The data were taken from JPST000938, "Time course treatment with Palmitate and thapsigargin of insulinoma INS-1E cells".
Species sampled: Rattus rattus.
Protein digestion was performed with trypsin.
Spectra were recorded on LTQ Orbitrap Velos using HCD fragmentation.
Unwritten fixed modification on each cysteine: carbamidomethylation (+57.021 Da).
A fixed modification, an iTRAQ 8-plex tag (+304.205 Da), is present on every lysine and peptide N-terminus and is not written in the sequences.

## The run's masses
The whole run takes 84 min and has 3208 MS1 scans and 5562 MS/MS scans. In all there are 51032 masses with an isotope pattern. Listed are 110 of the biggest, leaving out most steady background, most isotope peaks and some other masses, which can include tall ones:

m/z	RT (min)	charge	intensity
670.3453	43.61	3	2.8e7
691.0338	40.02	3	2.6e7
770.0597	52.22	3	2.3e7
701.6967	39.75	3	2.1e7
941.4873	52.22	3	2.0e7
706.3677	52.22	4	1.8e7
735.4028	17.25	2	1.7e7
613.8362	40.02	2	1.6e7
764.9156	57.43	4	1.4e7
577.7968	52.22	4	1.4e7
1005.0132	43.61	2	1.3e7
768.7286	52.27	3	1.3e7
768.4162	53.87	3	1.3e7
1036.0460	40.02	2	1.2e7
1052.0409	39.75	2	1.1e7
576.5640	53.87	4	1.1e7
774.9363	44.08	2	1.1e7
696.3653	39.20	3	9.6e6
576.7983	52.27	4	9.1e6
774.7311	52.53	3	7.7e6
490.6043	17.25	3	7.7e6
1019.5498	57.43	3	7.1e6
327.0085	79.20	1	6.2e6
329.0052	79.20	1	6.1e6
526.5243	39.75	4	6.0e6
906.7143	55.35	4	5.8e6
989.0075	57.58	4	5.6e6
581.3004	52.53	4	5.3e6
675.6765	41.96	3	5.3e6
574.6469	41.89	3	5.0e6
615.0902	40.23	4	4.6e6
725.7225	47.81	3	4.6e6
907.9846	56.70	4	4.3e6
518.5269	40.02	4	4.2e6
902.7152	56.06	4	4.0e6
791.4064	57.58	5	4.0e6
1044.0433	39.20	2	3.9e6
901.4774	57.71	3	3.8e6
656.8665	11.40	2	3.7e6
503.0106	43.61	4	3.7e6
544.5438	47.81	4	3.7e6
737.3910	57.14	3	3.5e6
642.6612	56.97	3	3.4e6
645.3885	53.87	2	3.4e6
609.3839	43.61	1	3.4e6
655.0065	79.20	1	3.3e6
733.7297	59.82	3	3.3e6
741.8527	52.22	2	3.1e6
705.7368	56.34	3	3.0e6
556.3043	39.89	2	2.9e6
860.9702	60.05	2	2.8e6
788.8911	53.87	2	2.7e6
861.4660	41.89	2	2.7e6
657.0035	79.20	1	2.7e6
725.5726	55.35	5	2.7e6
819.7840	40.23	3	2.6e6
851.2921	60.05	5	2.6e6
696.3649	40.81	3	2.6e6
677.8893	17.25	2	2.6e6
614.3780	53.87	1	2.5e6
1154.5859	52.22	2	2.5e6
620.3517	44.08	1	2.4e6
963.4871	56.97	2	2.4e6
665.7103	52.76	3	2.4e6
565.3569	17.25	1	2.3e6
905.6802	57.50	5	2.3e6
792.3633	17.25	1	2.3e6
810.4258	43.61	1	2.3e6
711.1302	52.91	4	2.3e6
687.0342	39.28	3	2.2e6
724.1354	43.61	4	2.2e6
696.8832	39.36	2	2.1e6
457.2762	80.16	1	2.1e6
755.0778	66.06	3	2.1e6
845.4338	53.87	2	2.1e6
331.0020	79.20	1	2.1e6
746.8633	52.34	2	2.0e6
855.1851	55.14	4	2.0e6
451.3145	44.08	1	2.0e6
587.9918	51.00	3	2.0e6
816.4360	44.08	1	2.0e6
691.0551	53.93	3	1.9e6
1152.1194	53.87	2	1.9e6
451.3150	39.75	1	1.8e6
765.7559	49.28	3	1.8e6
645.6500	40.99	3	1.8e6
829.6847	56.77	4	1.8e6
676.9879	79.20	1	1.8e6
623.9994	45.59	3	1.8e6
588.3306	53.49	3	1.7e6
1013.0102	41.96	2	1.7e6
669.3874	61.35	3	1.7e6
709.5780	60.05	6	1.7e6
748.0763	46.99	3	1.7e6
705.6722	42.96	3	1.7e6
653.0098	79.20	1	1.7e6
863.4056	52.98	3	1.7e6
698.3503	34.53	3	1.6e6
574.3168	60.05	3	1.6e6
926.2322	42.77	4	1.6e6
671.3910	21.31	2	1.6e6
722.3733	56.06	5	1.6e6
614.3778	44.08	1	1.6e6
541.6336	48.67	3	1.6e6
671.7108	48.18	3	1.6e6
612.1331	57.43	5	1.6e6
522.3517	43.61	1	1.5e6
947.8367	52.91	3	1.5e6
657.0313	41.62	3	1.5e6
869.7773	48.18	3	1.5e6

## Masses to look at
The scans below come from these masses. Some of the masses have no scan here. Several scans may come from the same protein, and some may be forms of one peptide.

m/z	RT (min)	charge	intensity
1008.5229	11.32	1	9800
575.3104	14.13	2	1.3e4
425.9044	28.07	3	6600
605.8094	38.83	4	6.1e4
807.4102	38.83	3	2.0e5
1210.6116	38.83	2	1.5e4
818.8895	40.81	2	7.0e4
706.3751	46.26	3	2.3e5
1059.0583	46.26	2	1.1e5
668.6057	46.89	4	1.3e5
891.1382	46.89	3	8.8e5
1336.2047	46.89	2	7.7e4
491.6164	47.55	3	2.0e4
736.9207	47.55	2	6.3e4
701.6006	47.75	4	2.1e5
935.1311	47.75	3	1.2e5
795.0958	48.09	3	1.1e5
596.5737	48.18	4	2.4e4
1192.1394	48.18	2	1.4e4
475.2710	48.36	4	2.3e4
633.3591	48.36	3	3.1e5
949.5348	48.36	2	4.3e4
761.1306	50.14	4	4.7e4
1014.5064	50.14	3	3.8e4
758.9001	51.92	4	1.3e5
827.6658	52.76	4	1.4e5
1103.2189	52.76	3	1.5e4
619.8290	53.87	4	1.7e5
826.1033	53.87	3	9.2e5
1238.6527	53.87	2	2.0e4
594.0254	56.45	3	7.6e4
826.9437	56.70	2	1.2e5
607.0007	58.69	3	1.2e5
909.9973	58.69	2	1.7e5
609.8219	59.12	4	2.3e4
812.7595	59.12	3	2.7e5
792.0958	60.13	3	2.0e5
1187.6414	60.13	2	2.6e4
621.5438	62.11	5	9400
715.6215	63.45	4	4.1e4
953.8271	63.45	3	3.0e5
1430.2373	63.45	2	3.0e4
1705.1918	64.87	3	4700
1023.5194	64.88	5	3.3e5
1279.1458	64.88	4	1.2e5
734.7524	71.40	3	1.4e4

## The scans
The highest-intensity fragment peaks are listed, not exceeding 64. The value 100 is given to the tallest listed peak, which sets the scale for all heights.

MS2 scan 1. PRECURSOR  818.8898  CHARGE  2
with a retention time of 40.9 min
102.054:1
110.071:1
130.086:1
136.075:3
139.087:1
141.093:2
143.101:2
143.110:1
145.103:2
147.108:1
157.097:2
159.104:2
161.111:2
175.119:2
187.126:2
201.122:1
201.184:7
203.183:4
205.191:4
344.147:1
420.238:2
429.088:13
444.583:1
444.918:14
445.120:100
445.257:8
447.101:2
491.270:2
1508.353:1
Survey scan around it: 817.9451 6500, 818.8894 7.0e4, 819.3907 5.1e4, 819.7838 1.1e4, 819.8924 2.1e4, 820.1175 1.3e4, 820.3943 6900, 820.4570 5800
Sequences that fit: unidentified

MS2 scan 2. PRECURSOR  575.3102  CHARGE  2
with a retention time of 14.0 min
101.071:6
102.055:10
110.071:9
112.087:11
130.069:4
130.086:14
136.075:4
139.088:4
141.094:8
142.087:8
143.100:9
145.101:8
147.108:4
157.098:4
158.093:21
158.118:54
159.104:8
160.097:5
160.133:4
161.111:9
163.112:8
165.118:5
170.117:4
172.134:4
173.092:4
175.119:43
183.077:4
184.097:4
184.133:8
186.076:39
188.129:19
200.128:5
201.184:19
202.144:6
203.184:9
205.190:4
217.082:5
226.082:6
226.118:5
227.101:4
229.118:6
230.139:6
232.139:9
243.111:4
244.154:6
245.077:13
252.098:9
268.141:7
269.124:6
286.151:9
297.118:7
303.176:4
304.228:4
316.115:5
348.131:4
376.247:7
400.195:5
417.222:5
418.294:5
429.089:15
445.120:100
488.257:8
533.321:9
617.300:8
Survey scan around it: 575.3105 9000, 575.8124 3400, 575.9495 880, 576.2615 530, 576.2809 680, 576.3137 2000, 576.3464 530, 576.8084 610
Sequences that fit: {"IDEANQR": "almost certain"}
Fragment annotation:
101.071:6 imm Q
102.055:10 imm E
110.071:9 none
112.087:11 imm R-NH3
130.069:4 none
130.086:14 none
136.075:4 none
139.088:4 none
141.094:8 none
142.087:8 none
143.100:9 none
145.101:8 none
147.108:4 none
157.098:4 none
158.093:21 y1-NH3
158.118:54 none
159.104:8 none
160.097:5 none
160.133:4 none
161.111:9 none
163.112:8 none
165.118:5 none
170.117:4 none
172.134:4 none
173.092:4 none
175.119:43 y1
183.077:4 none
184.097:4 none
184.133:8 none
186.076:39 none
188.129:19 none
200.128:5 none
201.184:19 none
202.144:6 none
203.184:9 none
205.190:4 none
217.082:5 none
226.082:6 none
226.118:5 none
227.101:4 none
229.118:6 none
230.139:6 none
232.139:9 none
243.111:4 none
244.154:6 none
245.077:13 none
252.098:9 none
268.141:7 none
269.124:6 none
286.151:9 y2-NH3
297.118:7 none
303.176:4 y2
304.228:4 none
316.115:5 none
348.131:4 none
376.247:7 none
400.195:5 y3-NH3
417.222:5 y3
418.294:5 b1
429.089:15 none
445.120:100 none
488.257:8 y4
533.321:9 b2
617.300:8 y5

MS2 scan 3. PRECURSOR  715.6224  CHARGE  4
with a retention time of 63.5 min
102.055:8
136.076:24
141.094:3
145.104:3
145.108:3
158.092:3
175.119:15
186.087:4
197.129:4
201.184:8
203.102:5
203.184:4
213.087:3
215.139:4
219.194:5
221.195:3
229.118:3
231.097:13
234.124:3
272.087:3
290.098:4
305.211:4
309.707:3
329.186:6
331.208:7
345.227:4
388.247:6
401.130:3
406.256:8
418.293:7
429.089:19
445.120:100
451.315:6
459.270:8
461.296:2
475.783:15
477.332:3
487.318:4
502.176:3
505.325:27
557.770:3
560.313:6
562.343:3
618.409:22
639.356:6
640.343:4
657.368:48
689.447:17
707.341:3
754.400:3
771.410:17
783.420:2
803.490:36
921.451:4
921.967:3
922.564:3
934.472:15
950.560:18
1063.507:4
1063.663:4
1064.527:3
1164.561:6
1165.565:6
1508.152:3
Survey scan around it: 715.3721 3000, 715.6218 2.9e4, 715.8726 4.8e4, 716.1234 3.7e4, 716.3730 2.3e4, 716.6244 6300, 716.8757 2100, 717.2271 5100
Sequences that fit: {"TVLANFLTESSDITEYNPTQGVR": "almost certain"}
Fragment annotation:
102.055:8 imm E
136.076:24 imm Y
141.094:3 none
145.104:3 none
145.108:3 none
158.092:3 y1-NH3
175.119:15 y1
186.087:4 internal AN
197.129:4 internal LT-H2O
201.184:8 none
203.102:5 internal TE-CO
203.184:4 none
213.087:3 internal TE-H2O
215.139:4 internal LT
219.194:5 none
221.195:3 none
229.118:3 internal DI
231.097:13 internal TE
234.124:3 none
272.087:3 internal SSD-H2O
290.098:4 internal SSD
305.211:4 cleaved tag
309.707:3 none
329.186:6 y6++
331.208:7 y3
345.227:4 none
388.247:6 none
401.130:3 none
406.256:8 b1
418.293:7 none
429.089:19 none
445.120:100 none
451.315:6 none
459.270:8 y4
461.296:2 none
475.783:15 none
477.332:3 a2
487.318:4 b2-H2O
502.176:3 none
505.325:27 b2
557.770:3 none
560.313:6 y5
562.343:3 none
618.409:22 b3
639.356:6 y6-H2O
640.343:4 y6-NH3
657.368:48 y6
689.447:17 b4
707.341:3 none
754.400:3 none
771.410:17 y7
783.420:2 none
803.490:36 b5
921.451:4 none
921.967:3 none
922.564:3 a6
934.472:15 y8
950.560:18 b6
1063.507:4 y9
1063.663:4 none
1064.527:3 y9 isotope
1164.561:6 y10
1165.565:6 y10 isotope
1508.152:3 none

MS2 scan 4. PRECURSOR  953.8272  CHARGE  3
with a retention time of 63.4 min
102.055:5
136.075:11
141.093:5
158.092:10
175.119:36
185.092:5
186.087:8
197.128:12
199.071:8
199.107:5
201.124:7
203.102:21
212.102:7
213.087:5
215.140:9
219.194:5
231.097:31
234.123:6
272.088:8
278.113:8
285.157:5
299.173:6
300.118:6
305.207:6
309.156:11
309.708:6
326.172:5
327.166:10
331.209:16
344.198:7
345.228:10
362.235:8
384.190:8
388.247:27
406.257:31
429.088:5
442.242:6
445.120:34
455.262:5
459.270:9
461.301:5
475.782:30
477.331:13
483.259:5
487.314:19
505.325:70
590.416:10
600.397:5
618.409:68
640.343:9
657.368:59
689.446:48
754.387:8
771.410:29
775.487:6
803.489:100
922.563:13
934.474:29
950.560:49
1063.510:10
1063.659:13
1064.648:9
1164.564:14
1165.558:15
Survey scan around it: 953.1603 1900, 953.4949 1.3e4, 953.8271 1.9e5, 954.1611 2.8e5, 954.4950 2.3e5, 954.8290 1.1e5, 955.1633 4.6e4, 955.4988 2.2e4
Same neutral mass as scan 3, in a different charge state and at about the same time. Recurring here: scan 3's y1, y3, y4, y6, y7, y8, y9 and y10.
Sequences that fit: {"TVLANFLTESSDITEYNPTQGVR": "almost certain"}
Fragment annotation:
102.055:5 imm E
136.075:11 imm Y
141.093:5 none
158.092:10 y1-NH3
175.119:36 y1
185.092:5 none
186.087:8 internal AN
197.128:12 internal LT-H2O
199.071:8 none
199.107:5 internal PT
201.124:7 none
203.102:21 internal TE-CO
212.102:7 internal NP
213.087:5 internal TE-H2O
215.140:9 internal LT
219.194:5 none
231.097:31 internal TE
234.123:6 none
272.088:8 none
278.113:8 internal YN
285.157:5 internal QGV
299.173:6 internal LAN
300.118:6 none
305.207:6 cleaved tag
309.156:11 internal PTQ-H2O
309.708:6 none
326.172:5 none
327.166:10 internal PTQ
331.209:16 y3
344.198:7 none
345.228:10 none
362.235:8 none
384.190:8 internal PTQG
388.247:27 none
406.257:31 b1
429.088:5 none
442.242:6 y4-NH3
445.120:34 none
455.262:5 none
459.270:9 y4
461.301:5 none
475.782:30 none
477.331:13 a2
483.259:5 internal PTQGV
487.314:19 b2-H2O
505.325:70 b2
590.416:10 a3
600.397:5 b3-H2O
618.409:68 b3
640.343:9 y6-NH3
657.368:59 y6
689.446:48 b4
754.387:8 y7-NH3
771.410:29 y7
775.487:6 a5
803.489:100 b5
922.563:13 a6
934.474:29 y8
950.560:49 b6
1063.510:10 y9
1063.659:13 b7
1064.648:9 b7 isotope
1164.564:14 y10
1165.558:15 y10 isotope

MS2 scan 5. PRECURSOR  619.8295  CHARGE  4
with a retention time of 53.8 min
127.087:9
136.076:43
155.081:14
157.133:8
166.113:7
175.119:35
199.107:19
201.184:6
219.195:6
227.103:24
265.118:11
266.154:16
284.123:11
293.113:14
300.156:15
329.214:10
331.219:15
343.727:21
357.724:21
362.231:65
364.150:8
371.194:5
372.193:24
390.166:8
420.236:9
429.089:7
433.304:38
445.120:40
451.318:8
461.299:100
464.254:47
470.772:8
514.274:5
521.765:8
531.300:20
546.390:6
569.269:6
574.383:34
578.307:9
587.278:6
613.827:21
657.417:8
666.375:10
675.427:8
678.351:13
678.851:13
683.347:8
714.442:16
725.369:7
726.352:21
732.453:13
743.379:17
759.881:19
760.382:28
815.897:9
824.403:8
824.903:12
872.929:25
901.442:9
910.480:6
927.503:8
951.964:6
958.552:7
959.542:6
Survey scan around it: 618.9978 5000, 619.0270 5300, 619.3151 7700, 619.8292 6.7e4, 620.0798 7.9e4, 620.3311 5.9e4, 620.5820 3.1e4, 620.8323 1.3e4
Sequences that fit: {"GVLTGPEYEALDALPDAERR": "almost certain"}
Fragment annotation:
127.087:9 internal GP-CO
136.076:43 imm Y
155.081:14 internal GP
157.133:8 none
166.113:7 y2++
175.119:35 y1
199.107:19 internal PE-CO
201.184:6 none
219.195:6 none
227.103:24 internal PE
265.118:11 internal EY-CO
266.154:16 y4++
284.123:11 internal GPE
293.113:14 internal EY
300.156:15 internal ALD
329.214:10 none
331.219:15 y2
343.727:21 none
357.724:21 none
362.231:65 b1
364.150:8 internal YEA
371.194:5 internal ALDA
372.193:24 y6++
390.166:8 internal PEY
420.236:9 none
429.089:7 none
433.304:38 a2
445.120:40 none
451.318:8 none
461.299:100 b2
464.254:47 y8++
470.772:8 none
514.274:5 y4-NH3
521.765:8 y9++
531.300:20 y4
546.390:6 a3
569.269:6 internal PDAER
574.383:34 b3
578.307:9 y10++
587.278:6 none
613.827:21 y11++
657.417:8 b4-H2O
666.375:10 none
675.427:8 b4
678.351:13 y12++
678.851:13 y12++ isotope
683.347:8 none
714.442:16 b5-H2O
725.369:7 y6-H2O
726.352:21 y6-NH3
732.453:13 b5
743.379:17 y6
759.881:19 y13++
760.382:28 y13++ isotope
815.897:9 none
824.403:8 y14++
824.903:12 y14++ isotope
872.929:25 y15++
901.442:9 y16++
910.480:6 y8-NH3
927.503:8 y8
951.964:6 y17++
958.552:7 b7
959.542:6 b7 isotope

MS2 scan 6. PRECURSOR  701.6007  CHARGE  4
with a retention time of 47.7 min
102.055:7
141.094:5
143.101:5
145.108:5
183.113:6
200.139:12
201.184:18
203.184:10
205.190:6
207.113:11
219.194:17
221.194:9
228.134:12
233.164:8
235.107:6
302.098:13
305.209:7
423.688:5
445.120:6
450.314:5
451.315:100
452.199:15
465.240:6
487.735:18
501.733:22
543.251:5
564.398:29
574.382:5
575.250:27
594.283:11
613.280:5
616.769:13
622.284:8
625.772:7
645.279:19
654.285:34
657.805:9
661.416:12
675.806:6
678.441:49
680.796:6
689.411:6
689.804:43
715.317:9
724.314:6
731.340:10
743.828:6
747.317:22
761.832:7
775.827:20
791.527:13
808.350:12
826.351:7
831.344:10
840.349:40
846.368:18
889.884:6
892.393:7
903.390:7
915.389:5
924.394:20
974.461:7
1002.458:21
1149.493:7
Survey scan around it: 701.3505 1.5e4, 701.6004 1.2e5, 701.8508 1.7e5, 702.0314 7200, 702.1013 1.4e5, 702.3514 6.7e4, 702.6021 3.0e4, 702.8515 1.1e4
Sequences that fit: {"CEHDGVM(ox)TGAN(deam)GEVSFINIK": "highly likely"}
Fragment annotation:
102.055:7 imm E
141.094:5 none
143.101:5 none
145.108:5 none
183.113:6 none
200.139:12 internal IN-CO
201.184:18 none
203.184:10 none
205.190:6 none
207.113:11 internal SF-CO
219.194:17 none
221.194:9 none
228.134:12 internal IN
233.164:8 none
235.107:6 internal SF
302.098:13 internal N(deam)GE
305.209:7 cleaved tag
423.688:5 b4++
445.120:6 none
450.314:5 none
451.315:100 y1
452.199:15 b5++
465.240:6 b1
487.735:18 none
501.733:22 b6++
543.251:5 none
564.398:29 y2
574.382:5 none
575.250:27 b7++
594.283:11 b2
613.280:5 none
616.769:13 b8-H2O++
622.284:8 none
625.772:7 b8++
645.279:19 b9-H2O++
654.285:34 b9++
657.805:9 none
661.416:12 y3-NH3
675.806:6 none
678.441:49 y3
680.796:6 b10-H2O++
689.411:6 none
689.804:43 b10++
715.317:9 none
724.314:6 none
731.340:10 b3
743.828:6 none
747.317:22 b11++
761.832:7 none
775.827:20 b12++
791.527:13 y4
808.350:12 none
826.351:7 none
831.344:10 b13-H2O++
840.349:40 b13++
846.368:18 b4
889.884:6 b14++
892.393:7 none
903.390:7 b5
915.389:5 none
924.394:20 b15-H2O++
974.461:7 a6
1002.458:21 b6
1149.493:7 b7

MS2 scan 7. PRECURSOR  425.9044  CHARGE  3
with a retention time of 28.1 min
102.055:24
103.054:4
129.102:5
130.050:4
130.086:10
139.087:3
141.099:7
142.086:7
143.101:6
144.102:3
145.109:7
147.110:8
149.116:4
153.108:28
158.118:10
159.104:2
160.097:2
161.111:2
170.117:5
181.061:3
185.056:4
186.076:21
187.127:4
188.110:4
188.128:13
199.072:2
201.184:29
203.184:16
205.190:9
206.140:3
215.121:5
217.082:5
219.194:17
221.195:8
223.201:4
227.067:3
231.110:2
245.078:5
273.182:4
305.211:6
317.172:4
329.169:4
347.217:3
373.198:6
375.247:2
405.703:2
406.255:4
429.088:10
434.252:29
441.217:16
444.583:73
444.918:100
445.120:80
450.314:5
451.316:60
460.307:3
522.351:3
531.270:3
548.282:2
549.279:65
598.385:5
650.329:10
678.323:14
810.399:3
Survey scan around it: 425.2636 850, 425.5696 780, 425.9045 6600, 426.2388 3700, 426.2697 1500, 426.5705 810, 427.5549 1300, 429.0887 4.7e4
Sequences that fit: not identified

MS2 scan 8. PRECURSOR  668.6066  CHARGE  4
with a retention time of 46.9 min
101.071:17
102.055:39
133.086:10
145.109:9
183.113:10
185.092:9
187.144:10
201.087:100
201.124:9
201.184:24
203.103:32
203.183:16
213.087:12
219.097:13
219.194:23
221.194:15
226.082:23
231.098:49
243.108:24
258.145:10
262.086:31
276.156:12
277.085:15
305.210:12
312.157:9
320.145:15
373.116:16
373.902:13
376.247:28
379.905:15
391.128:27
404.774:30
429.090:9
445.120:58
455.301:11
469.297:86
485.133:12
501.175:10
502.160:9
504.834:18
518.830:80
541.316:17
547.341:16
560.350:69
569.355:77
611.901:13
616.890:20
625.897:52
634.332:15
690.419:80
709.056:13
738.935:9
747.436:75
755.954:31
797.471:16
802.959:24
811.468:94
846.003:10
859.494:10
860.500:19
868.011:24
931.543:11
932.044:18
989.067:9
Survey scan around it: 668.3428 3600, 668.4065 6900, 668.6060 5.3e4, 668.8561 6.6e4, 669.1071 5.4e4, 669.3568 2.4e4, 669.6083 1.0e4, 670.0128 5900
Sequences that fit: {"AKEVTLENQLQNM(ox)EVTEA": "almost certain"}
Fragment annotation:
101.071:17 imm Q
102.055:39 imm E
133.086:10 none
145.109:9 none
183.113:10 internal VT-H2O
185.092:9 none
187.144:10 none
201.087:100 y2-H2O
201.124:9 internal VT
201.184:24 none
203.103:32 internal TE-CO
203.183:16 none
213.087:12 internal TE-H2O
219.097:13 y2
219.194:23 none
221.194:15 none
226.082:23 none
231.098:49 internal TE
243.108:24 internal NQ
258.145:10 none
262.086:31 internal NM(ox)
276.156:12 none
277.085:15 internal M(ox)E
305.210:12 cleaved tag
312.157:9 none
320.145:15 y3
373.116:16 internal NM(ox)E-H2O
373.902:13 none
376.247:28 b1
379.905:15 none
391.128:27 internal NM(ox)E
404.774:30 b2++
429.090:9 none
445.120:58 none
455.301:11 none
469.297:86 b3++
485.133:12 none
501.175:10 none
502.160:9 none
504.834:18 none
518.830:80 b4++
541.316:17 none
547.341:16 none
560.350:69 b5-H2O++
569.355:77 b5++
611.901:13 none
616.890:20 b6-H2O++
625.897:52 b6++
634.332:15 none
690.419:80 b7++
709.056:13 none
738.935:9 b8-NH3++
747.436:75 b8++
755.954:31 none
797.471:16 none
802.959:24 b9-NH3++
811.468:94 b9++
846.003:10 none
859.494:10 b10-NH3++
860.500:19 none
868.011:24 b10++
931.543:11 none
932.044:18 b11++
989.067:9 b12++

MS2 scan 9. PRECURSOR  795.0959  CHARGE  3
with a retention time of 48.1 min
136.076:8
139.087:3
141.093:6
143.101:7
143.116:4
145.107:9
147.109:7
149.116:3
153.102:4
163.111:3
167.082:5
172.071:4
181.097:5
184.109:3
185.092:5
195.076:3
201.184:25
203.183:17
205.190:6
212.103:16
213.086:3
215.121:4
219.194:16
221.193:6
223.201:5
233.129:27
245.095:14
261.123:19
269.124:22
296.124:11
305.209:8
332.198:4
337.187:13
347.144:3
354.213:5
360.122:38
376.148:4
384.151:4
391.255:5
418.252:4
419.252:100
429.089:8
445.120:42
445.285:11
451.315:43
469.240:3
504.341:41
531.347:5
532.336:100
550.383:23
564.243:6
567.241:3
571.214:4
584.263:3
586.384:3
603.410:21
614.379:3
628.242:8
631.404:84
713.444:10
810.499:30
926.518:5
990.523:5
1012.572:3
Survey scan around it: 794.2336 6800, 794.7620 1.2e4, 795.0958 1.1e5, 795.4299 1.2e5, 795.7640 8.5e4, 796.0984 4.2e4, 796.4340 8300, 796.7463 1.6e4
Sequences that fit: {"NLVPM(ox)DPNGLSDPYVK": "almost certain"}
Fragment annotation:
136.076:8 imm Y
139.087:3 none
141.093:6 none
143.101:7 none
143.116:4 none
145.107:9 none
147.109:7 none
149.116:3 none
153.102:4 none
163.111:3 none
167.082:5 none
172.071:4 internal NG
181.097:5 none
184.109:3 internal PN-CO
185.092:5 internal DP-CO
195.076:3 none
201.184:25 none
203.183:17 none
205.190:6 none
212.103:16 internal PN
213.086:3 internal DP
215.121:4 none
219.194:16 none
221.193:6 none
223.201:5 none
233.129:27 internal PY-CO
245.095:14 internal PM(ox)
261.123:19 internal PY
269.124:22 internal PNG
296.124:11 none
305.209:8 cleaved tag
332.198:4 none
337.187:13 none
347.144:3 none
354.213:5 none
360.122:38 internal PM(ox)D
376.148:4 internal DPY
384.151:4 internal DPNG
391.255:5 a1
418.252:4 none
419.252:100 b1
429.089:8 none
445.120:42 none
445.285:11 none
451.315:43 y1
469.240:3 internal PNGLS
504.341:41 a2
531.347:5 none
532.336:100 b2
550.383:23 y2
564.243:6 none
567.241:3 none
571.214:4 internal PM(ox)DPN
584.263:3 internal PNGLSD
586.384:3 none
603.410:21 a3
614.379:3 b3-NH3
628.242:8 internal PM(ox)DPNG
631.404:84 b3
713.444:10 y3
810.499:30 y4
926.518:5 b6-CH4SO
990.523:5 b6
1012.572:3 none

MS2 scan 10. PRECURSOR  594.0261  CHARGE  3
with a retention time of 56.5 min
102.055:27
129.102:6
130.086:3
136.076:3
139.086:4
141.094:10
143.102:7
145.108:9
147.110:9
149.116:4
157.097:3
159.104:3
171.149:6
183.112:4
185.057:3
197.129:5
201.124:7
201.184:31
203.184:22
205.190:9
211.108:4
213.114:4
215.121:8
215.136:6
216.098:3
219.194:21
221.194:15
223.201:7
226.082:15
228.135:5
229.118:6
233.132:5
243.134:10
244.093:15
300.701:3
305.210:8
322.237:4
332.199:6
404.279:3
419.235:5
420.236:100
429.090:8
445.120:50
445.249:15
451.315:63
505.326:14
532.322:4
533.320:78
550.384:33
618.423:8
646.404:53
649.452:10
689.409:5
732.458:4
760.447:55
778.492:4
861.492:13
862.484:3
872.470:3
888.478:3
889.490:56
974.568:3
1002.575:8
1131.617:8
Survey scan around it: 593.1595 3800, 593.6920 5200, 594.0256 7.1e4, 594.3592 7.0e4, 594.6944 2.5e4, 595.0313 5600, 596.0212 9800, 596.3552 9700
Sequences that fit: {"DLLNELEVVK": "almost certain"}
Fragment annotation:
102.055:27 imm E
129.102:6 none
130.086:3 none
136.076:3 none
139.086:4 none
141.094:10 none
143.102:7 none
145.108:9 none
147.110:9 none
149.116:4 none
157.097:3 none
159.104:3 none
171.149:6 none
183.112:4 none
185.057:3 none
197.129:5 none
201.124:7 internal EV-CO
201.184:31 none
203.184:22 none
205.190:9 none
211.108:4 internal EV-H2O
213.114:4 none
215.121:8 none
215.136:6 internal EL-CO
216.098:3 internal NE-CO
219.194:21 none
221.194:15 none
223.201:7 none
226.082:15 internal NE-H2O
228.135:5 internal LN
229.118:6 internal EV
233.132:5 none
243.134:10 internal EL
244.093:15 internal NE
300.701:3 none
305.210:8 cleaved tag
322.237:4 none
332.199:6 none
404.279:3 none
419.235:5 none
420.236:100 b1
429.090:8 none
445.120:50 none
445.249:15 none
451.315:63 y1
505.326:14 a2
532.322:4 none
533.320:78 b2
550.384:33 y2
618.423:8 none
646.404:53 b3
649.452:10 y3
689.409:5 none
732.458:4 a4
760.447:55 b4
778.492:4 y4
861.492:13 a5
862.484:3 a5 isotope
872.470:3 b5-NH3
888.478:3 none
889.490:56 b5
974.568:3 a6
1002.575:8 b6
1131.617:8 b7

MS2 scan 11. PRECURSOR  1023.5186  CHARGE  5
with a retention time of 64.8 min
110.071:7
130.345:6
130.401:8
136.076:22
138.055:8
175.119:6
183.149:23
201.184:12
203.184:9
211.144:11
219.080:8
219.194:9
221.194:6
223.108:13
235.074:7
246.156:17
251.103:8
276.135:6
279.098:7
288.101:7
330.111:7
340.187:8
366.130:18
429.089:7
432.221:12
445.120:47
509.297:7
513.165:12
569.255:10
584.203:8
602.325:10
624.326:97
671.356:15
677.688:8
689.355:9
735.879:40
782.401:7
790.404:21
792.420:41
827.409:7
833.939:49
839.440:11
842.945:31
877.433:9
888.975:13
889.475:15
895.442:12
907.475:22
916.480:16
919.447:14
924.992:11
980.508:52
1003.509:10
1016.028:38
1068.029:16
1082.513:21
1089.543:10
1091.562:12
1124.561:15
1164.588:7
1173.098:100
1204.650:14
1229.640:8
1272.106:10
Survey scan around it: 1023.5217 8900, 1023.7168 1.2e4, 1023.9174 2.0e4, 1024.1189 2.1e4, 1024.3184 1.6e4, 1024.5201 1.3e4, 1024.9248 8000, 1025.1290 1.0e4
Sequences that fit: {"GFDPSSPVLHELTFQAM(ox)SYDLLPIENDVYKYETSGIGEAR": "almost certain"}
Fragment annotation:
110.071:7 imm H
130.345:6 none
130.401:8 none
136.076:22 imm Y
138.055:8 none
175.119:6 y1
183.149:23 internal LP-CO
201.184:12 none
203.184:9 none
211.144:11 internal LP
219.080:8 internal AM(ox)
219.194:9 none
221.194:6 none
223.108:13 internal SY-CO
235.074:7 internal M(ox)S
246.156:17 y2
251.103:8 internal SY
276.135:6 internal FQ
279.098:7 internal YD
288.101:7 none
330.111:7 none
340.187:8 internal PIE
366.130:18 internal SYD
429.089:7 none
432.221:12 y4
445.120:47 none
509.297:7 b2
513.165:12 internal M(ox)SYD
569.255:10 internal PIEND
584.203:8 none
602.325:10 y6
624.326:97 b3
671.356:15 b10++
677.688:8 none
689.355:9 y7
735.879:40 b11++
782.401:7 y18+++
790.404:21 y8
792.420:41 b12++
827.409:7 none
833.939:49 b13-H2O++
839.440:11 y12++
842.945:31 b13++
877.433:9 b6-H2O
888.975:13 y13++
889.475:15 y13++ isotope
895.442:12 b6
907.475:22 b14-H2O++
916.480:16 b14++
919.447:14 y9
924.992:11 none
980.508:52 b15++
1003.509:10 y15++
1016.028:38 b16++
1068.029:16 y16++
1082.513:21 y10
1089.543:10 b17++
1091.562:12 b8
1124.561:15 none
1164.588:7 y18-NH3++
1173.098:100 y18++
1204.650:14 b9
1229.640:8 y19++
1272.106:10 b20++

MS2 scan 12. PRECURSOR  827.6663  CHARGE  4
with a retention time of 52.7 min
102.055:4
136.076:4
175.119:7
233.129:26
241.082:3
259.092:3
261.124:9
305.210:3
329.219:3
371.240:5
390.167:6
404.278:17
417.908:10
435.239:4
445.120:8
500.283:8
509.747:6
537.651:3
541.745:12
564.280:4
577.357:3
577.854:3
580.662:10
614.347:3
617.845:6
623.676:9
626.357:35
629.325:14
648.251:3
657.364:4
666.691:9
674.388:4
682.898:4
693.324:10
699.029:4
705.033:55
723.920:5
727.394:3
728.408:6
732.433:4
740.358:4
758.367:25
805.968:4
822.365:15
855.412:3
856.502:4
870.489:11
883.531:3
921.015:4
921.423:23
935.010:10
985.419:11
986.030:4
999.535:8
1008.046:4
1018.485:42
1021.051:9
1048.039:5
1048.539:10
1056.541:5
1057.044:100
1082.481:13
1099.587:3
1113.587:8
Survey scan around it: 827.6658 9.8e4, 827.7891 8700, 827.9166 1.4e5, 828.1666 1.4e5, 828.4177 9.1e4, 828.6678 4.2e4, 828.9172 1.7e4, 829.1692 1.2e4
Sequences that fit: {"VPRPERPDLVFEEEDLPYEEEIM(ox)R": "almost certain"}
Fragment annotation:
102.055:4 imm E
136.076:4 imm Y
175.119:7 y1
233.129:26 internal PY-CO
241.082:3 internal EE-H2O
259.092:3 internal EE
261.124:9 internal PY
305.210:3 cleaved tag
329.219:3 b3++
371.240:5 y3-CH4SO
390.167:6 internal PYE
404.278:17 b1
417.908:10 b8+++
435.239:4 y3
445.120:8 none
500.283:8 y4-CH4SO
509.747:6 y8-CH4SO++
537.651:3 b11+++
541.745:12 y8++
564.280:4 y4
577.357:3 none
577.854:3 none
580.662:10 b12+++
614.347:3 none
617.845:6 b8-NH3++
623.676:9 b13+++
626.357:35 b8++
629.325:14 y5-CH4SO
648.251:3 internal PYEEE
657.364:4 none
666.691:9 b14+++
674.388:4 b9-NH3++
682.898:4 b9++
693.324:10 y5
699.029:4 none
705.033:55 b15+++
723.920:5 b10-NH3++
727.394:3 none
728.408:6 none
732.433:4 b10++
740.358:4 none
758.367:25 y6-CH4SO
805.968:4 b11++
822.365:15 y6
855.412:3 none
856.502:4 none
870.489:11 b12++
883.531:3 b5
921.015:4 none
921.423:23 y7-CH4SO
935.010:10 b13++
985.419:11 y7
986.030:4 none
999.535:8 b14++
1008.046:4 none
1018.485:42 y8-CH4SO
1021.051:9 none
1048.039:5 b15-H2O++
1048.539:10 b15-NH3++
1056.541:5 none
1057.044:100 b15++
1082.481:13 y8
1099.587:3 none
1113.587:8 b16++

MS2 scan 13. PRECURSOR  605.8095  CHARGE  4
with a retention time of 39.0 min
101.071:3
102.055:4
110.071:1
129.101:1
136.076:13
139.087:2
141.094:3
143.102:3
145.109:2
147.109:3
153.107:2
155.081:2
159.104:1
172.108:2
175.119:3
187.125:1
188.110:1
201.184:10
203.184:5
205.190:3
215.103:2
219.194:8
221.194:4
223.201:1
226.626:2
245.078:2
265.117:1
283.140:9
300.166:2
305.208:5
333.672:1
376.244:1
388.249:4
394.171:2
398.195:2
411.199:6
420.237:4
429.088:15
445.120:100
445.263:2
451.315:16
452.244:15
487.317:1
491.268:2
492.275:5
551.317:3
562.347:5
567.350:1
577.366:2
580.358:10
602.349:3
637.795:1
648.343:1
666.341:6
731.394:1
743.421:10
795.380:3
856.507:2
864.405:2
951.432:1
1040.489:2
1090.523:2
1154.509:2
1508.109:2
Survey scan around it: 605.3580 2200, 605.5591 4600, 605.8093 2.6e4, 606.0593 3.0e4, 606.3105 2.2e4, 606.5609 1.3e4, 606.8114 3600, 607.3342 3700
Sequences that fit: {"M(ox)VDESSANPGQQLYEK": "almost certain"}
Fragment annotation:
101.071:3 imm Q
102.055:4 imm E
110.071:1 none
129.101:1 none
136.076:13 imm Y
139.087:2 none
141.094:3 none
143.102:3 none
145.109:2 none
147.109:3 none
153.107:2 none
155.081:2 none
159.104:1 none
172.108:2 none
175.119:3 none
187.125:1 none
188.110:1 none
201.184:10 none
203.184:5 none
205.190:3 none
215.103:2 none
219.194:8 none
221.194:4 none
223.201:1 none
226.626:2 none
245.078:2 none
265.117:1 none
283.140:9 internal ANP
300.166:2 none
305.208:5 cleaved tag
333.672:1 none
376.244:1 none
388.249:4 none
394.171:2 none
398.195:2 none
411.199:6 internal PGQQ
420.237:4 y4-NH3++
429.088:15 none
445.120:100 none
445.263:2 none
451.315:16 y1
452.244:15 b1
487.317:1 b2-CH4SO
491.268:2 none
492.275:5 none
551.317:3 b2
562.347:5 y2-H2O
567.350:1 none
577.366:2 none
580.358:10 y2
602.349:3 b3-CH4SO
637.795:1 none
648.343:1 b3-H2O
666.341:6 b3
731.394:1 b4-CH4SO
743.421:10 y3
795.380:3 b4
856.507:2 y4
864.405:2 b5-H2O
951.432:1 b6-H2O
1040.489:2 b7
1090.523:2 b8-CH4SO
1154.509:2 b8
1508.109:2 none

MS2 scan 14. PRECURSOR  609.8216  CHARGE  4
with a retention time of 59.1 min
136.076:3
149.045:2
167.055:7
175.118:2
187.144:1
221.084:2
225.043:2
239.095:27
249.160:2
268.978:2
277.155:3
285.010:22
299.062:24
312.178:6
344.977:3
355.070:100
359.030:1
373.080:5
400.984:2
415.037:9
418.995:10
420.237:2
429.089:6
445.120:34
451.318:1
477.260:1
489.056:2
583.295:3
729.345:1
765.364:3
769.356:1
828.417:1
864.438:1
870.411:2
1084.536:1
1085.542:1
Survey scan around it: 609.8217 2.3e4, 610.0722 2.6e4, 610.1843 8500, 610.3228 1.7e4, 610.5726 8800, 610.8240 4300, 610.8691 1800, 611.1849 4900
Sequences that fit: {"DGSSGGVIYLVTITADGVDHR": "highly likely"}
Fragment annotation:
136.076:3 imm Y
149.045:2 none
167.055:7 none
175.118:2 y1
187.144:1 none
221.084:2 none
225.043:2 none
239.095:27 none
249.160:2 none
268.978:2 none
277.155:3 none
285.010:22 none
299.062:24 none
312.178:6 y2
344.977:3 none
355.070:100 none
359.030:1 none
373.080:5 none
400.984:2 none
415.037:9 none
418.995:10 none
420.237:2 b1
429.089:6 none
445.120:34 none
451.318:1 none
477.260:1 b2
489.056:2 none
583.295:3 y5
729.345:1 none
765.364:3 b6
769.356:1 y7
828.417:1 none
864.438:1 b7
870.411:2 y8
1084.536:1 y10
1085.542:1 y10 isotope

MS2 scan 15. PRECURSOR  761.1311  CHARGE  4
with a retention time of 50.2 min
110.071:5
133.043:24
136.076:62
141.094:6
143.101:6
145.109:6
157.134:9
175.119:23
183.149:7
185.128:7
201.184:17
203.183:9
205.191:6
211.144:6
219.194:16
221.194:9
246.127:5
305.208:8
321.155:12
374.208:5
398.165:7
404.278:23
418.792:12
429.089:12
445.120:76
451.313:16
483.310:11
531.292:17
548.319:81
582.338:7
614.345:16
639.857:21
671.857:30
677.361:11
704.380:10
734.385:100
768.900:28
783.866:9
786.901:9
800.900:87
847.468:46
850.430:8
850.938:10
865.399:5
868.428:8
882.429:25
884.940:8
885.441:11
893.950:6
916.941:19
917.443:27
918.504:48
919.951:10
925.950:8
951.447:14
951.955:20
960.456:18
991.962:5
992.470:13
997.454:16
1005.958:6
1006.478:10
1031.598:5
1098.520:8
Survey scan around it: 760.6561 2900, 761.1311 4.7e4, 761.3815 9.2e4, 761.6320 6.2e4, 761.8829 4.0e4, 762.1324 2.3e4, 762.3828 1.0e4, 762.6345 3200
Sequences that fit: {"VKEM(ox)DDEEYSCIALGEPLYR": "almost certain"}
Fragment annotation:
110.071:5 none
133.043:24 imm C(cam)
136.076:62 imm Y
141.094:6 none
143.101:6 none
145.109:6 none
157.134:9 internal IA-CO
175.119:23 y1
183.149:7 internal PL-CO
185.128:7 internal IA
201.184:17 none
203.183:9 none
205.191:6 none
211.144:6 internal PL
219.194:16 none
221.194:9 none
246.127:5 none
305.208:8 cleaved tag
321.155:12 y2-NH3
374.208:5 internal PLY
398.165:7 none
404.278:23 b1
418.792:12 b2++
429.089:12 none
445.120:76 none
451.313:16 none
483.310:11 b3++
531.292:17 y4-NH3
548.319:81 y4
582.338:7 none
614.345:16 b5++
639.857:21 none
671.857:30 b6++
677.361:11 y5
704.380:10 none
734.385:100 y6
768.900:28 none
783.866:9 none
786.901:9 none
800.900:87 b8++
847.468:46 y7
850.430:8 none
850.938:10 none
865.399:5 none
868.428:8 none
882.429:25 b9++
884.940:8 none
885.441:11 none
893.950:6 none
916.941:19 b10-H2O++
917.443:27 b10-NH3++
918.504:48 y8
919.951:10 none
925.950:8 b10++
951.447:14 none
951.955:20 none
960.456:18 none
991.962:5 none
992.470:13 none
997.454:16 b11-NH3++
1005.958:6 b11++
1006.478:10 none
1031.598:5 y9
1098.520:8 none

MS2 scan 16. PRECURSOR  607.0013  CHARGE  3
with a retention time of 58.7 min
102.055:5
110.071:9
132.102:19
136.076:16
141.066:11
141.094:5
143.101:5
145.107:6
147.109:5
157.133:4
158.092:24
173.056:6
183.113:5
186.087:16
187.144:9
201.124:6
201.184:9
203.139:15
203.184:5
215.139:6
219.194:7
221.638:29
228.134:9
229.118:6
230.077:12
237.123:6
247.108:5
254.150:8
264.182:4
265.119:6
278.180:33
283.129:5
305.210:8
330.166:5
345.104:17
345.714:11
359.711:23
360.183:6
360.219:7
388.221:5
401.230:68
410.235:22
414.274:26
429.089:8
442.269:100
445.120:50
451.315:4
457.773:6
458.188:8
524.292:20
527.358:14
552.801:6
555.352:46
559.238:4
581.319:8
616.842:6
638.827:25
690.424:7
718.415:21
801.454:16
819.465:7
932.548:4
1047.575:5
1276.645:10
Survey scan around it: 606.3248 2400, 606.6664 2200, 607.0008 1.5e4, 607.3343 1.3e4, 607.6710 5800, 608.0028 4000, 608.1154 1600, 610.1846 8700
Sequences that fit: {"HLYTLDGGDIINAL": "almost certain"}
Fragment annotation:
102.055:5 none
110.071:9 imm H
132.102:19 y1
136.076:16 imm Y
141.066:11 none
141.094:5 none
143.101:5 none
145.107:6 none
147.109:5 none
157.133:4 none
158.092:24 internal NA-CO
173.056:6 internal DG
183.113:5 none
186.087:16 internal NA
187.144:9 internal TL-CO
201.124:6 internal LD-CO
201.184:9 none
203.139:15 y2
203.184:5 none
215.139:6 internal TL
219.194:7 none
221.638:29 b1++
228.134:9 internal IN
229.118:6 internal LD
230.077:12 internal DGG
237.123:6 internal YT-CO
247.108:5 internal YT-H2O
254.150:8 none
264.182:4 none
265.119:6 internal YT
278.180:33 b2++
283.129:5 none
305.210:8 cleaved tag
330.166:5 internal TLD
345.104:17 internal DGGD
345.714:11 none
359.711:23 b3++
360.183:6 none
360.219:7 b3++ isotope
388.221:5 none
401.230:68 b4-H2O++
410.235:22 b4++
414.274:26 a1
429.089:8 none
442.269:100 b1
445.120:50 none
451.315:4 none
457.773:6 b5-H2O++
458.188:8 none
524.292:20 b6++
527.358:14 a2
552.801:6 b7++
555.352:46 b2
559.238:4 none
581.319:8 b8++
616.842:6 none
638.827:25 b9++
690.424:7 a3
718.415:21 b3
801.454:16 b4-H2O
819.465:7 b4
932.548:4 b5
1047.575:5 b6
1276.645:10 b9

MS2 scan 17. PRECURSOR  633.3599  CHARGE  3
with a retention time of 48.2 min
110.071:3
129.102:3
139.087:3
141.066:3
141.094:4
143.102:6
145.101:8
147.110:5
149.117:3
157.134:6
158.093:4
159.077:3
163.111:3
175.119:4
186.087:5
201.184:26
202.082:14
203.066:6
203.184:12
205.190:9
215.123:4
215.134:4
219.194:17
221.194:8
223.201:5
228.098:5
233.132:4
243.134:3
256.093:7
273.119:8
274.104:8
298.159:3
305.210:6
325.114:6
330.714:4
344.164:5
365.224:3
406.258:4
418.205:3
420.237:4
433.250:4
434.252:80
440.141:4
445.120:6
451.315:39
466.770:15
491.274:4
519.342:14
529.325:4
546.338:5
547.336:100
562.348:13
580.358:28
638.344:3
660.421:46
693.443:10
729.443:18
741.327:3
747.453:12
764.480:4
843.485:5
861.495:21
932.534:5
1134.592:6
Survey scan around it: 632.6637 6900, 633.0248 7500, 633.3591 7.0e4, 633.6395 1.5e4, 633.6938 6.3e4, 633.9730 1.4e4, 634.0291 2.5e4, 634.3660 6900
Sequences that fit: {"ELISNASDALEK": "almost certain"}
Fragment annotation:
110.071:3 none
129.102:3 none
139.087:3 none
141.066:3 internal AS-H2O
141.094:4 none
143.102:6 none
145.101:8 none
147.110:5 none
149.117:3 none
157.134:6 none
158.093:4 internal NA-CO
159.077:3 internal AS
163.111:3 none
175.119:4 none
186.087:5 internal NA
201.184:26 none
202.082:14 internal SN
203.066:6 internal SD
203.184:12 none
205.190:9 none
215.123:4 none
215.134:4 internal LE-CO
219.194:17 none
221.194:8 none
223.201:5 none
228.098:5 none
233.132:4 none
243.134:3 internal LE
256.093:7 internal ASD-H2O
273.119:8 internal SNA
274.104:8 internal ASD
298.159:3 none
305.210:6 cleaved tag
325.114:6 none
330.714:4 none
344.164:5 none
365.224:3 none
406.258:4 a1
418.205:3 none
420.237:4 none
433.250:4 none
434.252:80 b1
440.141:4 none
445.120:6 none
451.315:39 y1
466.770:15 none
491.274:4 none
519.342:14 a2
529.325:4 b2-H2O
546.338:5 none
547.336:100 b2
562.348:13 y2-H2O
580.358:28 y2
638.344:3 none
660.421:46 b3
693.443:10 y3
729.443:18 b4-H2O
741.327:3 none
747.453:12 b4
764.480:4 y4
843.485:5 b5-H2O
861.495:21 b5
932.534:5 b6
1134.592:6 b8

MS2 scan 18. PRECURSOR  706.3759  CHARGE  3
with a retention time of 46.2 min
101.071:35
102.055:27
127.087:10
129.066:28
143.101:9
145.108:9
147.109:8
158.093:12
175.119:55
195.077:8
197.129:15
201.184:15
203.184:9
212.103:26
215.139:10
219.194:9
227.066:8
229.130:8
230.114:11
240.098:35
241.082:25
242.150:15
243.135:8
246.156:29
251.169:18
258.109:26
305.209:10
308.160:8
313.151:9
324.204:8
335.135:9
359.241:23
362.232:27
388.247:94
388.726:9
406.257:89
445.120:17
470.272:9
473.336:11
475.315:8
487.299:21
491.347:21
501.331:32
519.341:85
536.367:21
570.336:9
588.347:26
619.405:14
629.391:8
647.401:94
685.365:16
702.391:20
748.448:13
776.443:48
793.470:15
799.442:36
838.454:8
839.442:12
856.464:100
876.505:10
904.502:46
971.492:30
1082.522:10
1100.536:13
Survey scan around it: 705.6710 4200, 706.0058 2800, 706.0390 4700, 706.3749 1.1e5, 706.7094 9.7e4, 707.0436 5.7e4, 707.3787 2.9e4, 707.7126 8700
Sequences that fit: {"TLQEQLEN(deam)GPNTQLAR": "almost certain"}
Fragment annotation:
101.071:35 imm Q
102.055:27 imm E
127.087:10 none
129.066:28 none
143.101:9 none
145.108:9 none
147.109:8 none
158.093:12 y1-NH3
175.119:55 y1
195.077:8 none
197.129:15 none
201.184:15 none
203.184:9 none
212.103:26 internal PN
215.139:10 internal LE-CO
219.194:9 none
227.066:8 none
229.130:8 y2-NH3
230.114:11 internal TQ
240.098:35 internal QE-H2O
241.082:25 none
242.150:15 internal LQ
243.135:8 internal LE
246.156:29 y2
251.169:18 none
258.109:26 internal QE
305.209:10 cleaved tag
308.160:8 none
313.151:9 internal PNT
324.204:8 none
335.135:9 none
359.241:23 y3
362.232:27 none
388.247:94 none
388.726:9 none
406.257:89 b1
445.120:17 none
470.272:9 y4-NH3
473.336:11 none
475.315:8 none
487.299:21 y4
491.347:21 a2
501.331:32 b2-H2O
519.341:85 b2
536.367:21 none
570.336:9 y5-H2O
588.347:26 y5
619.405:14 a3
629.391:8 b3-H2O
647.401:94 b3
685.365:16 y6-NH3
702.391:20 y6
748.448:13 a4
776.443:48 b4
793.470:15 none
799.442:36 y7
838.454:8 y8-H2O
839.442:12 y8-NH3
856.464:100 y8
876.505:10 a5
904.502:46 b5
971.492:30 y9
1082.522:10 y10-H2O
1100.536:13 y10

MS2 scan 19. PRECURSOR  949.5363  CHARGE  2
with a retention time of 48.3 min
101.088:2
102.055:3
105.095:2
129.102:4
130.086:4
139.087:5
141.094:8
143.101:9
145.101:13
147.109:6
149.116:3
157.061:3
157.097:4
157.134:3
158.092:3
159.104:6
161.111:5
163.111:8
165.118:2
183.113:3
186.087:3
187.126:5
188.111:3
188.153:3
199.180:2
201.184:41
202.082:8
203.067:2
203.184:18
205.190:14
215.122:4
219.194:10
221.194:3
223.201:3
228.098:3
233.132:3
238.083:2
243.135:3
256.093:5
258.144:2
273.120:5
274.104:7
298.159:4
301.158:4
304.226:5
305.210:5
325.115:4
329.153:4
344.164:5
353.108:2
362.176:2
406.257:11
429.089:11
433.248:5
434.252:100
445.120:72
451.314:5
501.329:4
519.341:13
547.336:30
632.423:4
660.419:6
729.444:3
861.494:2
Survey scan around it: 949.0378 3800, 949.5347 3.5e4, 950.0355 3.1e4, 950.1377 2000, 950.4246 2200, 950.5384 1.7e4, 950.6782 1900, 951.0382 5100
Same neutral mass as scan 17, in a different charge state and at about the same time. Shared peaks include scan 17's b1, b2, b3, b5 and y1.
Sequences that fit: {"ELISNASDALEK": "highly likely"}
Fragment annotation:
101.088:2 none
102.055:3 imm E
105.095:2 none
129.102:4 none
130.086:4 none
139.087:5 none
141.094:8 none
143.101:9 none
145.101:13 none
147.109:6 none
149.116:3 none
157.061:3 none
157.097:4 none
157.134:3 none
158.092:3 none
159.104:6 none
161.111:5 none
163.111:8 none
165.118:2 none
183.113:3 none
186.087:3 none
187.126:5 none
188.111:3 none
188.153:3 none
199.180:2 none
201.184:41 none
202.082:8 none
203.067:2 none
203.184:18 none
205.190:14 none
215.122:4 none
219.194:10 none
221.194:3 none
223.201:3 none
228.098:3 none
233.132:3 none
238.083:2 none
243.135:3 none
256.093:5 internal ASD-H2O
258.144:2 none
273.120:5 internal SNA
274.104:7 internal ASD
298.159:4 none
301.158:4 none
304.226:5 none
305.210:5 cleaved tag
325.115:4 none
329.153:4 none
344.164:5 none
353.108:2 none
362.176:2 none
406.257:11 a1
429.089:11 none
433.248:5 none
434.252:100 b1
445.120:72 none
451.314:5 y1
501.329:4 none
519.341:13 a2
547.336:30 b2
632.423:4 a3
660.419:6 b3
729.444:3 b4-H2O
861.494:2 b5

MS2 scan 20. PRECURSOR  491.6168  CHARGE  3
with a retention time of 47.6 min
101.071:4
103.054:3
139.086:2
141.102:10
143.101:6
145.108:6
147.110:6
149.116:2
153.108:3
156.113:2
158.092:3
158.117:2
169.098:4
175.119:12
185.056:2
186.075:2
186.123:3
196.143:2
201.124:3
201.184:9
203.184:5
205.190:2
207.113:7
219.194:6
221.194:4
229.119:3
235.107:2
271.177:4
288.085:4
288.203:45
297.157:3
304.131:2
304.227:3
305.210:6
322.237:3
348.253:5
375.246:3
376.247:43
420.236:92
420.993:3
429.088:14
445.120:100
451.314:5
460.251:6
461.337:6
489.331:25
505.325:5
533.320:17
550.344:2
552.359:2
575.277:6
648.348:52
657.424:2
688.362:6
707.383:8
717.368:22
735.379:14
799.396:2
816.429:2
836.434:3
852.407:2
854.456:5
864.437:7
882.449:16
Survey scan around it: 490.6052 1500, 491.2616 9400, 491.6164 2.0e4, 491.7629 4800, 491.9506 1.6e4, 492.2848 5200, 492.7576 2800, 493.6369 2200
Sequences that fit: {"ALPAQLDGDLR": "almost certain"}
Fragment annotation:
101.071:4 imm Q
103.054:3 none
139.086:2 none
141.102:10 none
143.101:6 none
145.108:6 none
147.110:6 none
149.116:2 none
153.108:3 none
156.113:2 none
158.092:3 y1-NH3
158.117:2 none
169.098:4 none
175.119:12 y1
185.056:2 none
186.075:2 none
186.123:3 none
196.143:2 none
201.124:3 none
201.184:9 none
203.184:5 none
205.190:2 none
207.113:7 none
219.194:6 none
221.194:4 none
229.119:3 none
235.107:2 none
271.177:4 y2-NH3
288.085:4 internal DGD
288.203:45 y2
297.157:3 internal PAQ
304.131:2 none
304.227:3 none
305.210:6 cleaved tag
322.237:3 none
348.253:5 a1
375.246:3 none
376.247:43 b1
420.236:92 none
420.993:3 none
429.088:14 none
445.120:100 none
451.314:5 none
460.251:6 y4
461.337:6 a2
489.331:25 b2
505.325:5 none
533.320:17 none
550.344:2 none
552.359:2 none
575.277:6 y5
648.348:52 none
657.424:2 b4
688.362:6 y6
707.383:8 none
717.368:22 none
735.379:14 none
799.396:2 y7-NH3
816.429:2 none
836.434:3 none
852.407:2 none
854.456:5 none
864.437:7 none
882.449:16 none

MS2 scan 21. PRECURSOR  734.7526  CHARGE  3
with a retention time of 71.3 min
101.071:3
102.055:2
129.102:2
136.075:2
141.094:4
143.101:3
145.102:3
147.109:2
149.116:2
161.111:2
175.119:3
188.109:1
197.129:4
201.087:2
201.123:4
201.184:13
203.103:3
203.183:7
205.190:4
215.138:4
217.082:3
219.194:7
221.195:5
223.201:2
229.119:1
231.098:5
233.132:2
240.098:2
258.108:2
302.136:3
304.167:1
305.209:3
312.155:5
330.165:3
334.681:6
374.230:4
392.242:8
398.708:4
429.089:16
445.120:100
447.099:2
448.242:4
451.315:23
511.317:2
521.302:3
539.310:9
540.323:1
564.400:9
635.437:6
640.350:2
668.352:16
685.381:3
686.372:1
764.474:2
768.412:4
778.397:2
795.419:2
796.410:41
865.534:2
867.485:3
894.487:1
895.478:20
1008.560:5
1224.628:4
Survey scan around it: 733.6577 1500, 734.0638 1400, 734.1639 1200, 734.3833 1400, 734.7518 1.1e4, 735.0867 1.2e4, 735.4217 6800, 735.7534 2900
Sequences that fit: {"SFEQVLTDITEAIK": "almost certain"}
Fragment annotation:
101.071:3 imm Q
102.055:2 imm E
129.102:2 none
136.075:2 none
141.094:4 none
143.101:3 none
145.102:3 none
147.109:2 none
149.116:2 none
161.111:2 none
175.119:3 none
188.109:1 none
197.129:4 none
201.087:2 none
201.123:4 none
201.184:13 none
203.103:3 none
203.183:7 none
205.190:4 none
215.138:4 none
217.082:3 none
219.194:7 none
221.195:5 none
223.201:2 none
229.119:1 none
231.098:5 none
233.132:2 none
240.098:2 none
258.108:2 none
302.136:3 internal TEA
304.167:1 none
305.209:3 cleaved tag
312.155:5 internal LTD-H2O
330.165:3 internal LTD
334.681:6 none
374.230:4 y4-NH3++
392.242:8 b1
398.708:4 none
429.089:16 none
445.120:100 none
447.099:2 none
448.242:4 none
451.315:23 y1
511.317:2 a2
521.302:3 b2-H2O
539.310:9 b2
540.323:1 none
564.400:9 y2
635.437:6 y3
640.350:2 a3
668.352:16 b3
685.381:3 none
686.372:1 none
764.474:2 y4
768.412:4 a4
778.397:2 b4-H2O
795.419:2 none
796.410:41 b4
865.534:2 none
867.485:3 a5
894.487:1 none
895.478:20 b5
1008.560:5 b6
1224.628:4 b8

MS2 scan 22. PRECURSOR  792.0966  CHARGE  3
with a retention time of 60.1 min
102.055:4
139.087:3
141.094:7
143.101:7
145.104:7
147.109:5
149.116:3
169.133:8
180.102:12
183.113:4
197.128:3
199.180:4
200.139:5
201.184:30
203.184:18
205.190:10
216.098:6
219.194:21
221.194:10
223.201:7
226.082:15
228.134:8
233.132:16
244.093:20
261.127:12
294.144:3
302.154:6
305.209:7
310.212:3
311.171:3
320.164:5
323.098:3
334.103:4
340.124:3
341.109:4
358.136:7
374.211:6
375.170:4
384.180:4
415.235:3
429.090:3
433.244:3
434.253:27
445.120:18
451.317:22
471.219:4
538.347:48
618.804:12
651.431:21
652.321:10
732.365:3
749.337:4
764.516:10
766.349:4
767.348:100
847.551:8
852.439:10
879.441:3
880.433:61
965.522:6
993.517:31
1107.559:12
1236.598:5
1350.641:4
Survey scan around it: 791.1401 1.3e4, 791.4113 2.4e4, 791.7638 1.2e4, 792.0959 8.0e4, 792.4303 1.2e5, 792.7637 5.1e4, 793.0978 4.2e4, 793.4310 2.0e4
Sequences that fit: {"EW(diox)DLLNENIM(ox)LLSK": "highly likely"}
Fragment annotation:
102.055:4 imm E
139.087:3 none
141.094:7 none
143.101:7 none
145.104:7 none
147.109:5 none
149.116:3 none
169.133:8 none
180.102:12 none
183.113:4 none
197.128:3 none
199.180:4 none
200.139:5 internal LN-CO
201.184:30 none
203.184:18 none
205.190:10 none
216.098:6 internal NE-CO
219.194:21 none
221.194:10 none
223.201:7 none
226.082:15 internal NE-H2O
228.134:8 internal LN
233.132:16 internal IM(ox)-CO
244.093:20 internal NE
261.127:12 internal IM(ox)
294.144:3 none
302.154:6 none
305.209:7 cleaved tag
310.212:3 none
311.171:3 none
320.164:5 none
323.098:3 none
334.103:4 internal W(diox)D
340.124:3 internal NEN-H2O
341.109:4 none
358.136:7 internal NEN
374.211:6 internal IM(ox)L
375.170:4 internal NIM(ox)
384.180:4 none
415.235:3 none
429.090:3 none
433.244:3 none
434.253:27 b1
445.120:18 none
451.317:22 y1
471.219:4 internal LNEN
538.347:48 y2
618.804:12 none
651.431:21 y3
652.321:10 b2
732.365:3 none
749.337:4 b3-H2O
764.516:10 y4
766.349:4 none
767.348:100 b3
847.551:8 y5-CH4SO
852.439:10 a4
879.441:3 none
880.433:61 b4
965.522:6 a5
993.517:31 b5
1107.559:12 b6
1236.598:5 b7
1350.641:4 b8

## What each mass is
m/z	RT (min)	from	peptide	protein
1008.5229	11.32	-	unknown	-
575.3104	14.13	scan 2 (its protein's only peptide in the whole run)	IDEANQR	Snap25 (rests on one peptide)
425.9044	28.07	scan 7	unknown	-
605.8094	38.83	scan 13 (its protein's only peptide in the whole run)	M(ox)VDESSANPGQQLYEK	Gck (rests on one peptide)
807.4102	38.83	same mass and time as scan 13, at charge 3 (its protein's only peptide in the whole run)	M(ox)VDESSANPGQQLYEK	Gck (rests on one peptide)
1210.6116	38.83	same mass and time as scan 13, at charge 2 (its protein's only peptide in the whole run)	M(ox)VDESSANPGQQLYEK	Gck (rests on one peptide)
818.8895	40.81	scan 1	unknown	-
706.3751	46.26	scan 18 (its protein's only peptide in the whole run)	TLQEQLEN(deam)GPNTQLAR	Rrbp1 (rests on one peptide)
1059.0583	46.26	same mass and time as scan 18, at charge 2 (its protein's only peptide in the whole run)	TLQEQLEN(deam)GPNTQLAR	Rrbp1 (rests on one peptide)
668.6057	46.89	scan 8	AKEVTLENQLQNM(ox)EVTEA	Sars1
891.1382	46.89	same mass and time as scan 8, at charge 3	AKEVTLENQLQNM(ox)EVTEA	Sars1
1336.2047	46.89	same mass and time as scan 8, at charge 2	AKEVTLENQLQNM(ox)EVTEA	Sars1
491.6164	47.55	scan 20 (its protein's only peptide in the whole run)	ALPAQLDGDLR	Neurl1 (rests on one peptide)
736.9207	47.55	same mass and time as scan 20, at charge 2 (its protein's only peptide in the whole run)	ALPAQLDGDLR	Neurl1 (rests on one peptide)
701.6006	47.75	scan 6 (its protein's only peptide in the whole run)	CEHDGVM(ox)TGAN(deam)GEVSFINIK	Eif3d (rests on one peptide)
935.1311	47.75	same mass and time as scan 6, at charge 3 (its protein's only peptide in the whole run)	CEHDGVM(ox)TGAN(deam)GEVSFINIK	Eif3d (rests on one peptide)
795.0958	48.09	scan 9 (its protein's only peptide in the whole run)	NLVPM(ox)DPNGLSDPYVK	Prkcb (rests on one peptide)
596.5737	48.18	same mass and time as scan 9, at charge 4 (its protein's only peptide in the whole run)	NLVPM(ox)DPNGLSDPYVK	Prkcb (rests on one peptide)
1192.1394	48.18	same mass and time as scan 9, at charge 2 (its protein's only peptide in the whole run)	NLVPM(ox)DPNGLSDPYVK	Prkcb (rests on one peptide)
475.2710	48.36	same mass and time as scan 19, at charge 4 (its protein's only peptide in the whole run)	ELISNASDALEK	Trap1 (rests on one peptide)
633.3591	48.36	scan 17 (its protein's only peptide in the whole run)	ELISNASDALEK	Trap1 (rests on one peptide)
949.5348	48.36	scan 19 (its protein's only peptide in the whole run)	ELISNASDALEK	Trap1 (rests on one peptide)
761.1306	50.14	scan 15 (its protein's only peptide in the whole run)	VKEM(ox)DDEEYSCIALGEPLYR	Pick1 (rests on one peptide)
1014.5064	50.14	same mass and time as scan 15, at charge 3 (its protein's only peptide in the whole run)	VKEM(ox)DDEEYSCIALGEPLYR	Pick1 (rests on one peptide)
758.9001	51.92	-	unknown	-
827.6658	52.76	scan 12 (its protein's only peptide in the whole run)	VPRPERPDLVFEEEDLPYEEEIM(ox)R	Xab2 (rests on one peptide)
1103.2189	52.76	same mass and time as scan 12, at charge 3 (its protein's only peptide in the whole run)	VPRPERPDLVFEEEDLPYEEEIM(ox)R	Xab2 (rests on one peptide)
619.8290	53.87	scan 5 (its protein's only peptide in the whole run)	GVLTGPEYEALDALPDAERR	Nol3 (rests on one peptide)
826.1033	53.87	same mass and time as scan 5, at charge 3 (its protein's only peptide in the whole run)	GVLTGPEYEALDALPDAERR	Nol3 (rests on one peptide)
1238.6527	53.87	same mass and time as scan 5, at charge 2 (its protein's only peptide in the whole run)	GVLTGPEYEALDALPDAERR	Nol3 (rests on one peptide)
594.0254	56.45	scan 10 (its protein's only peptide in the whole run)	DLLNELEVVK	Filip1 (rests on one peptide)
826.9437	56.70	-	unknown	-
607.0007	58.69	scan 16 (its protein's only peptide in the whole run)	HLYTLDGGDIINAL	Rack1 (rests on one peptide)
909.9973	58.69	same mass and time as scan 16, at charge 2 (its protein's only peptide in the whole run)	HLYTLDGGDIINAL	Rack1 (rests on one peptide)
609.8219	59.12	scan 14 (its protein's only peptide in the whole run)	DGSSGGVIYLVTITADGVDHR	Psmb9 (rests on one peptide)
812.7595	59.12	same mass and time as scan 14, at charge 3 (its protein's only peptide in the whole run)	DGSSGGVIYLVTITADGVDHR	Psmb9 (rests on one peptide)
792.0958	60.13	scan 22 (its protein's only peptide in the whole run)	EW(diox)DLLNENIM(ox)LLSK	Psmd12 (rests on one peptide)
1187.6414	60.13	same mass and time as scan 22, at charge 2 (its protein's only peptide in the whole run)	EW(diox)DLLNENIM(ox)LLSK	Psmd12 (rests on one peptide)
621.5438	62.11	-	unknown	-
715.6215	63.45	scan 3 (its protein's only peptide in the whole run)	TVLANFLTESSDITEYNPTQGVR	Ift22 (rests on one peptide)
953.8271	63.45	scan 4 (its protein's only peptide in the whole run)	TVLANFLTESSDITEYNPTQGVR	Ift22 (rests on one peptide)
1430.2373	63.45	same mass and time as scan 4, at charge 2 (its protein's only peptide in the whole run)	TVLANFLTESSDITEYNPTQGVR	Ift22 (rests on one peptide)
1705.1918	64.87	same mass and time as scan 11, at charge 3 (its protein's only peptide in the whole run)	GFDPSSPVLHELTFQAM(ox)SYDLLPIENDVYKYETSGIGEAR	Stxbp1 (rests on one peptide)
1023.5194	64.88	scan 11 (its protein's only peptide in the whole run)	GFDPSSPVLHELTFQAM(ox)SYDLLPIENDVYKYETSGIGEAR	Stxbp1 (rests on one peptide)
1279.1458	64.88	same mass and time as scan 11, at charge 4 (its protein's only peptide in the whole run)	GFDPSSPVLHELTFQAM(ox)SYDLLPIENDVYKYETSGIGEAR	Stxbp1 (rests on one peptide)
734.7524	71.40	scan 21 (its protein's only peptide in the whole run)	SFEQVLTDITEAIK	Dcx (or a close relative) (rests on one peptide)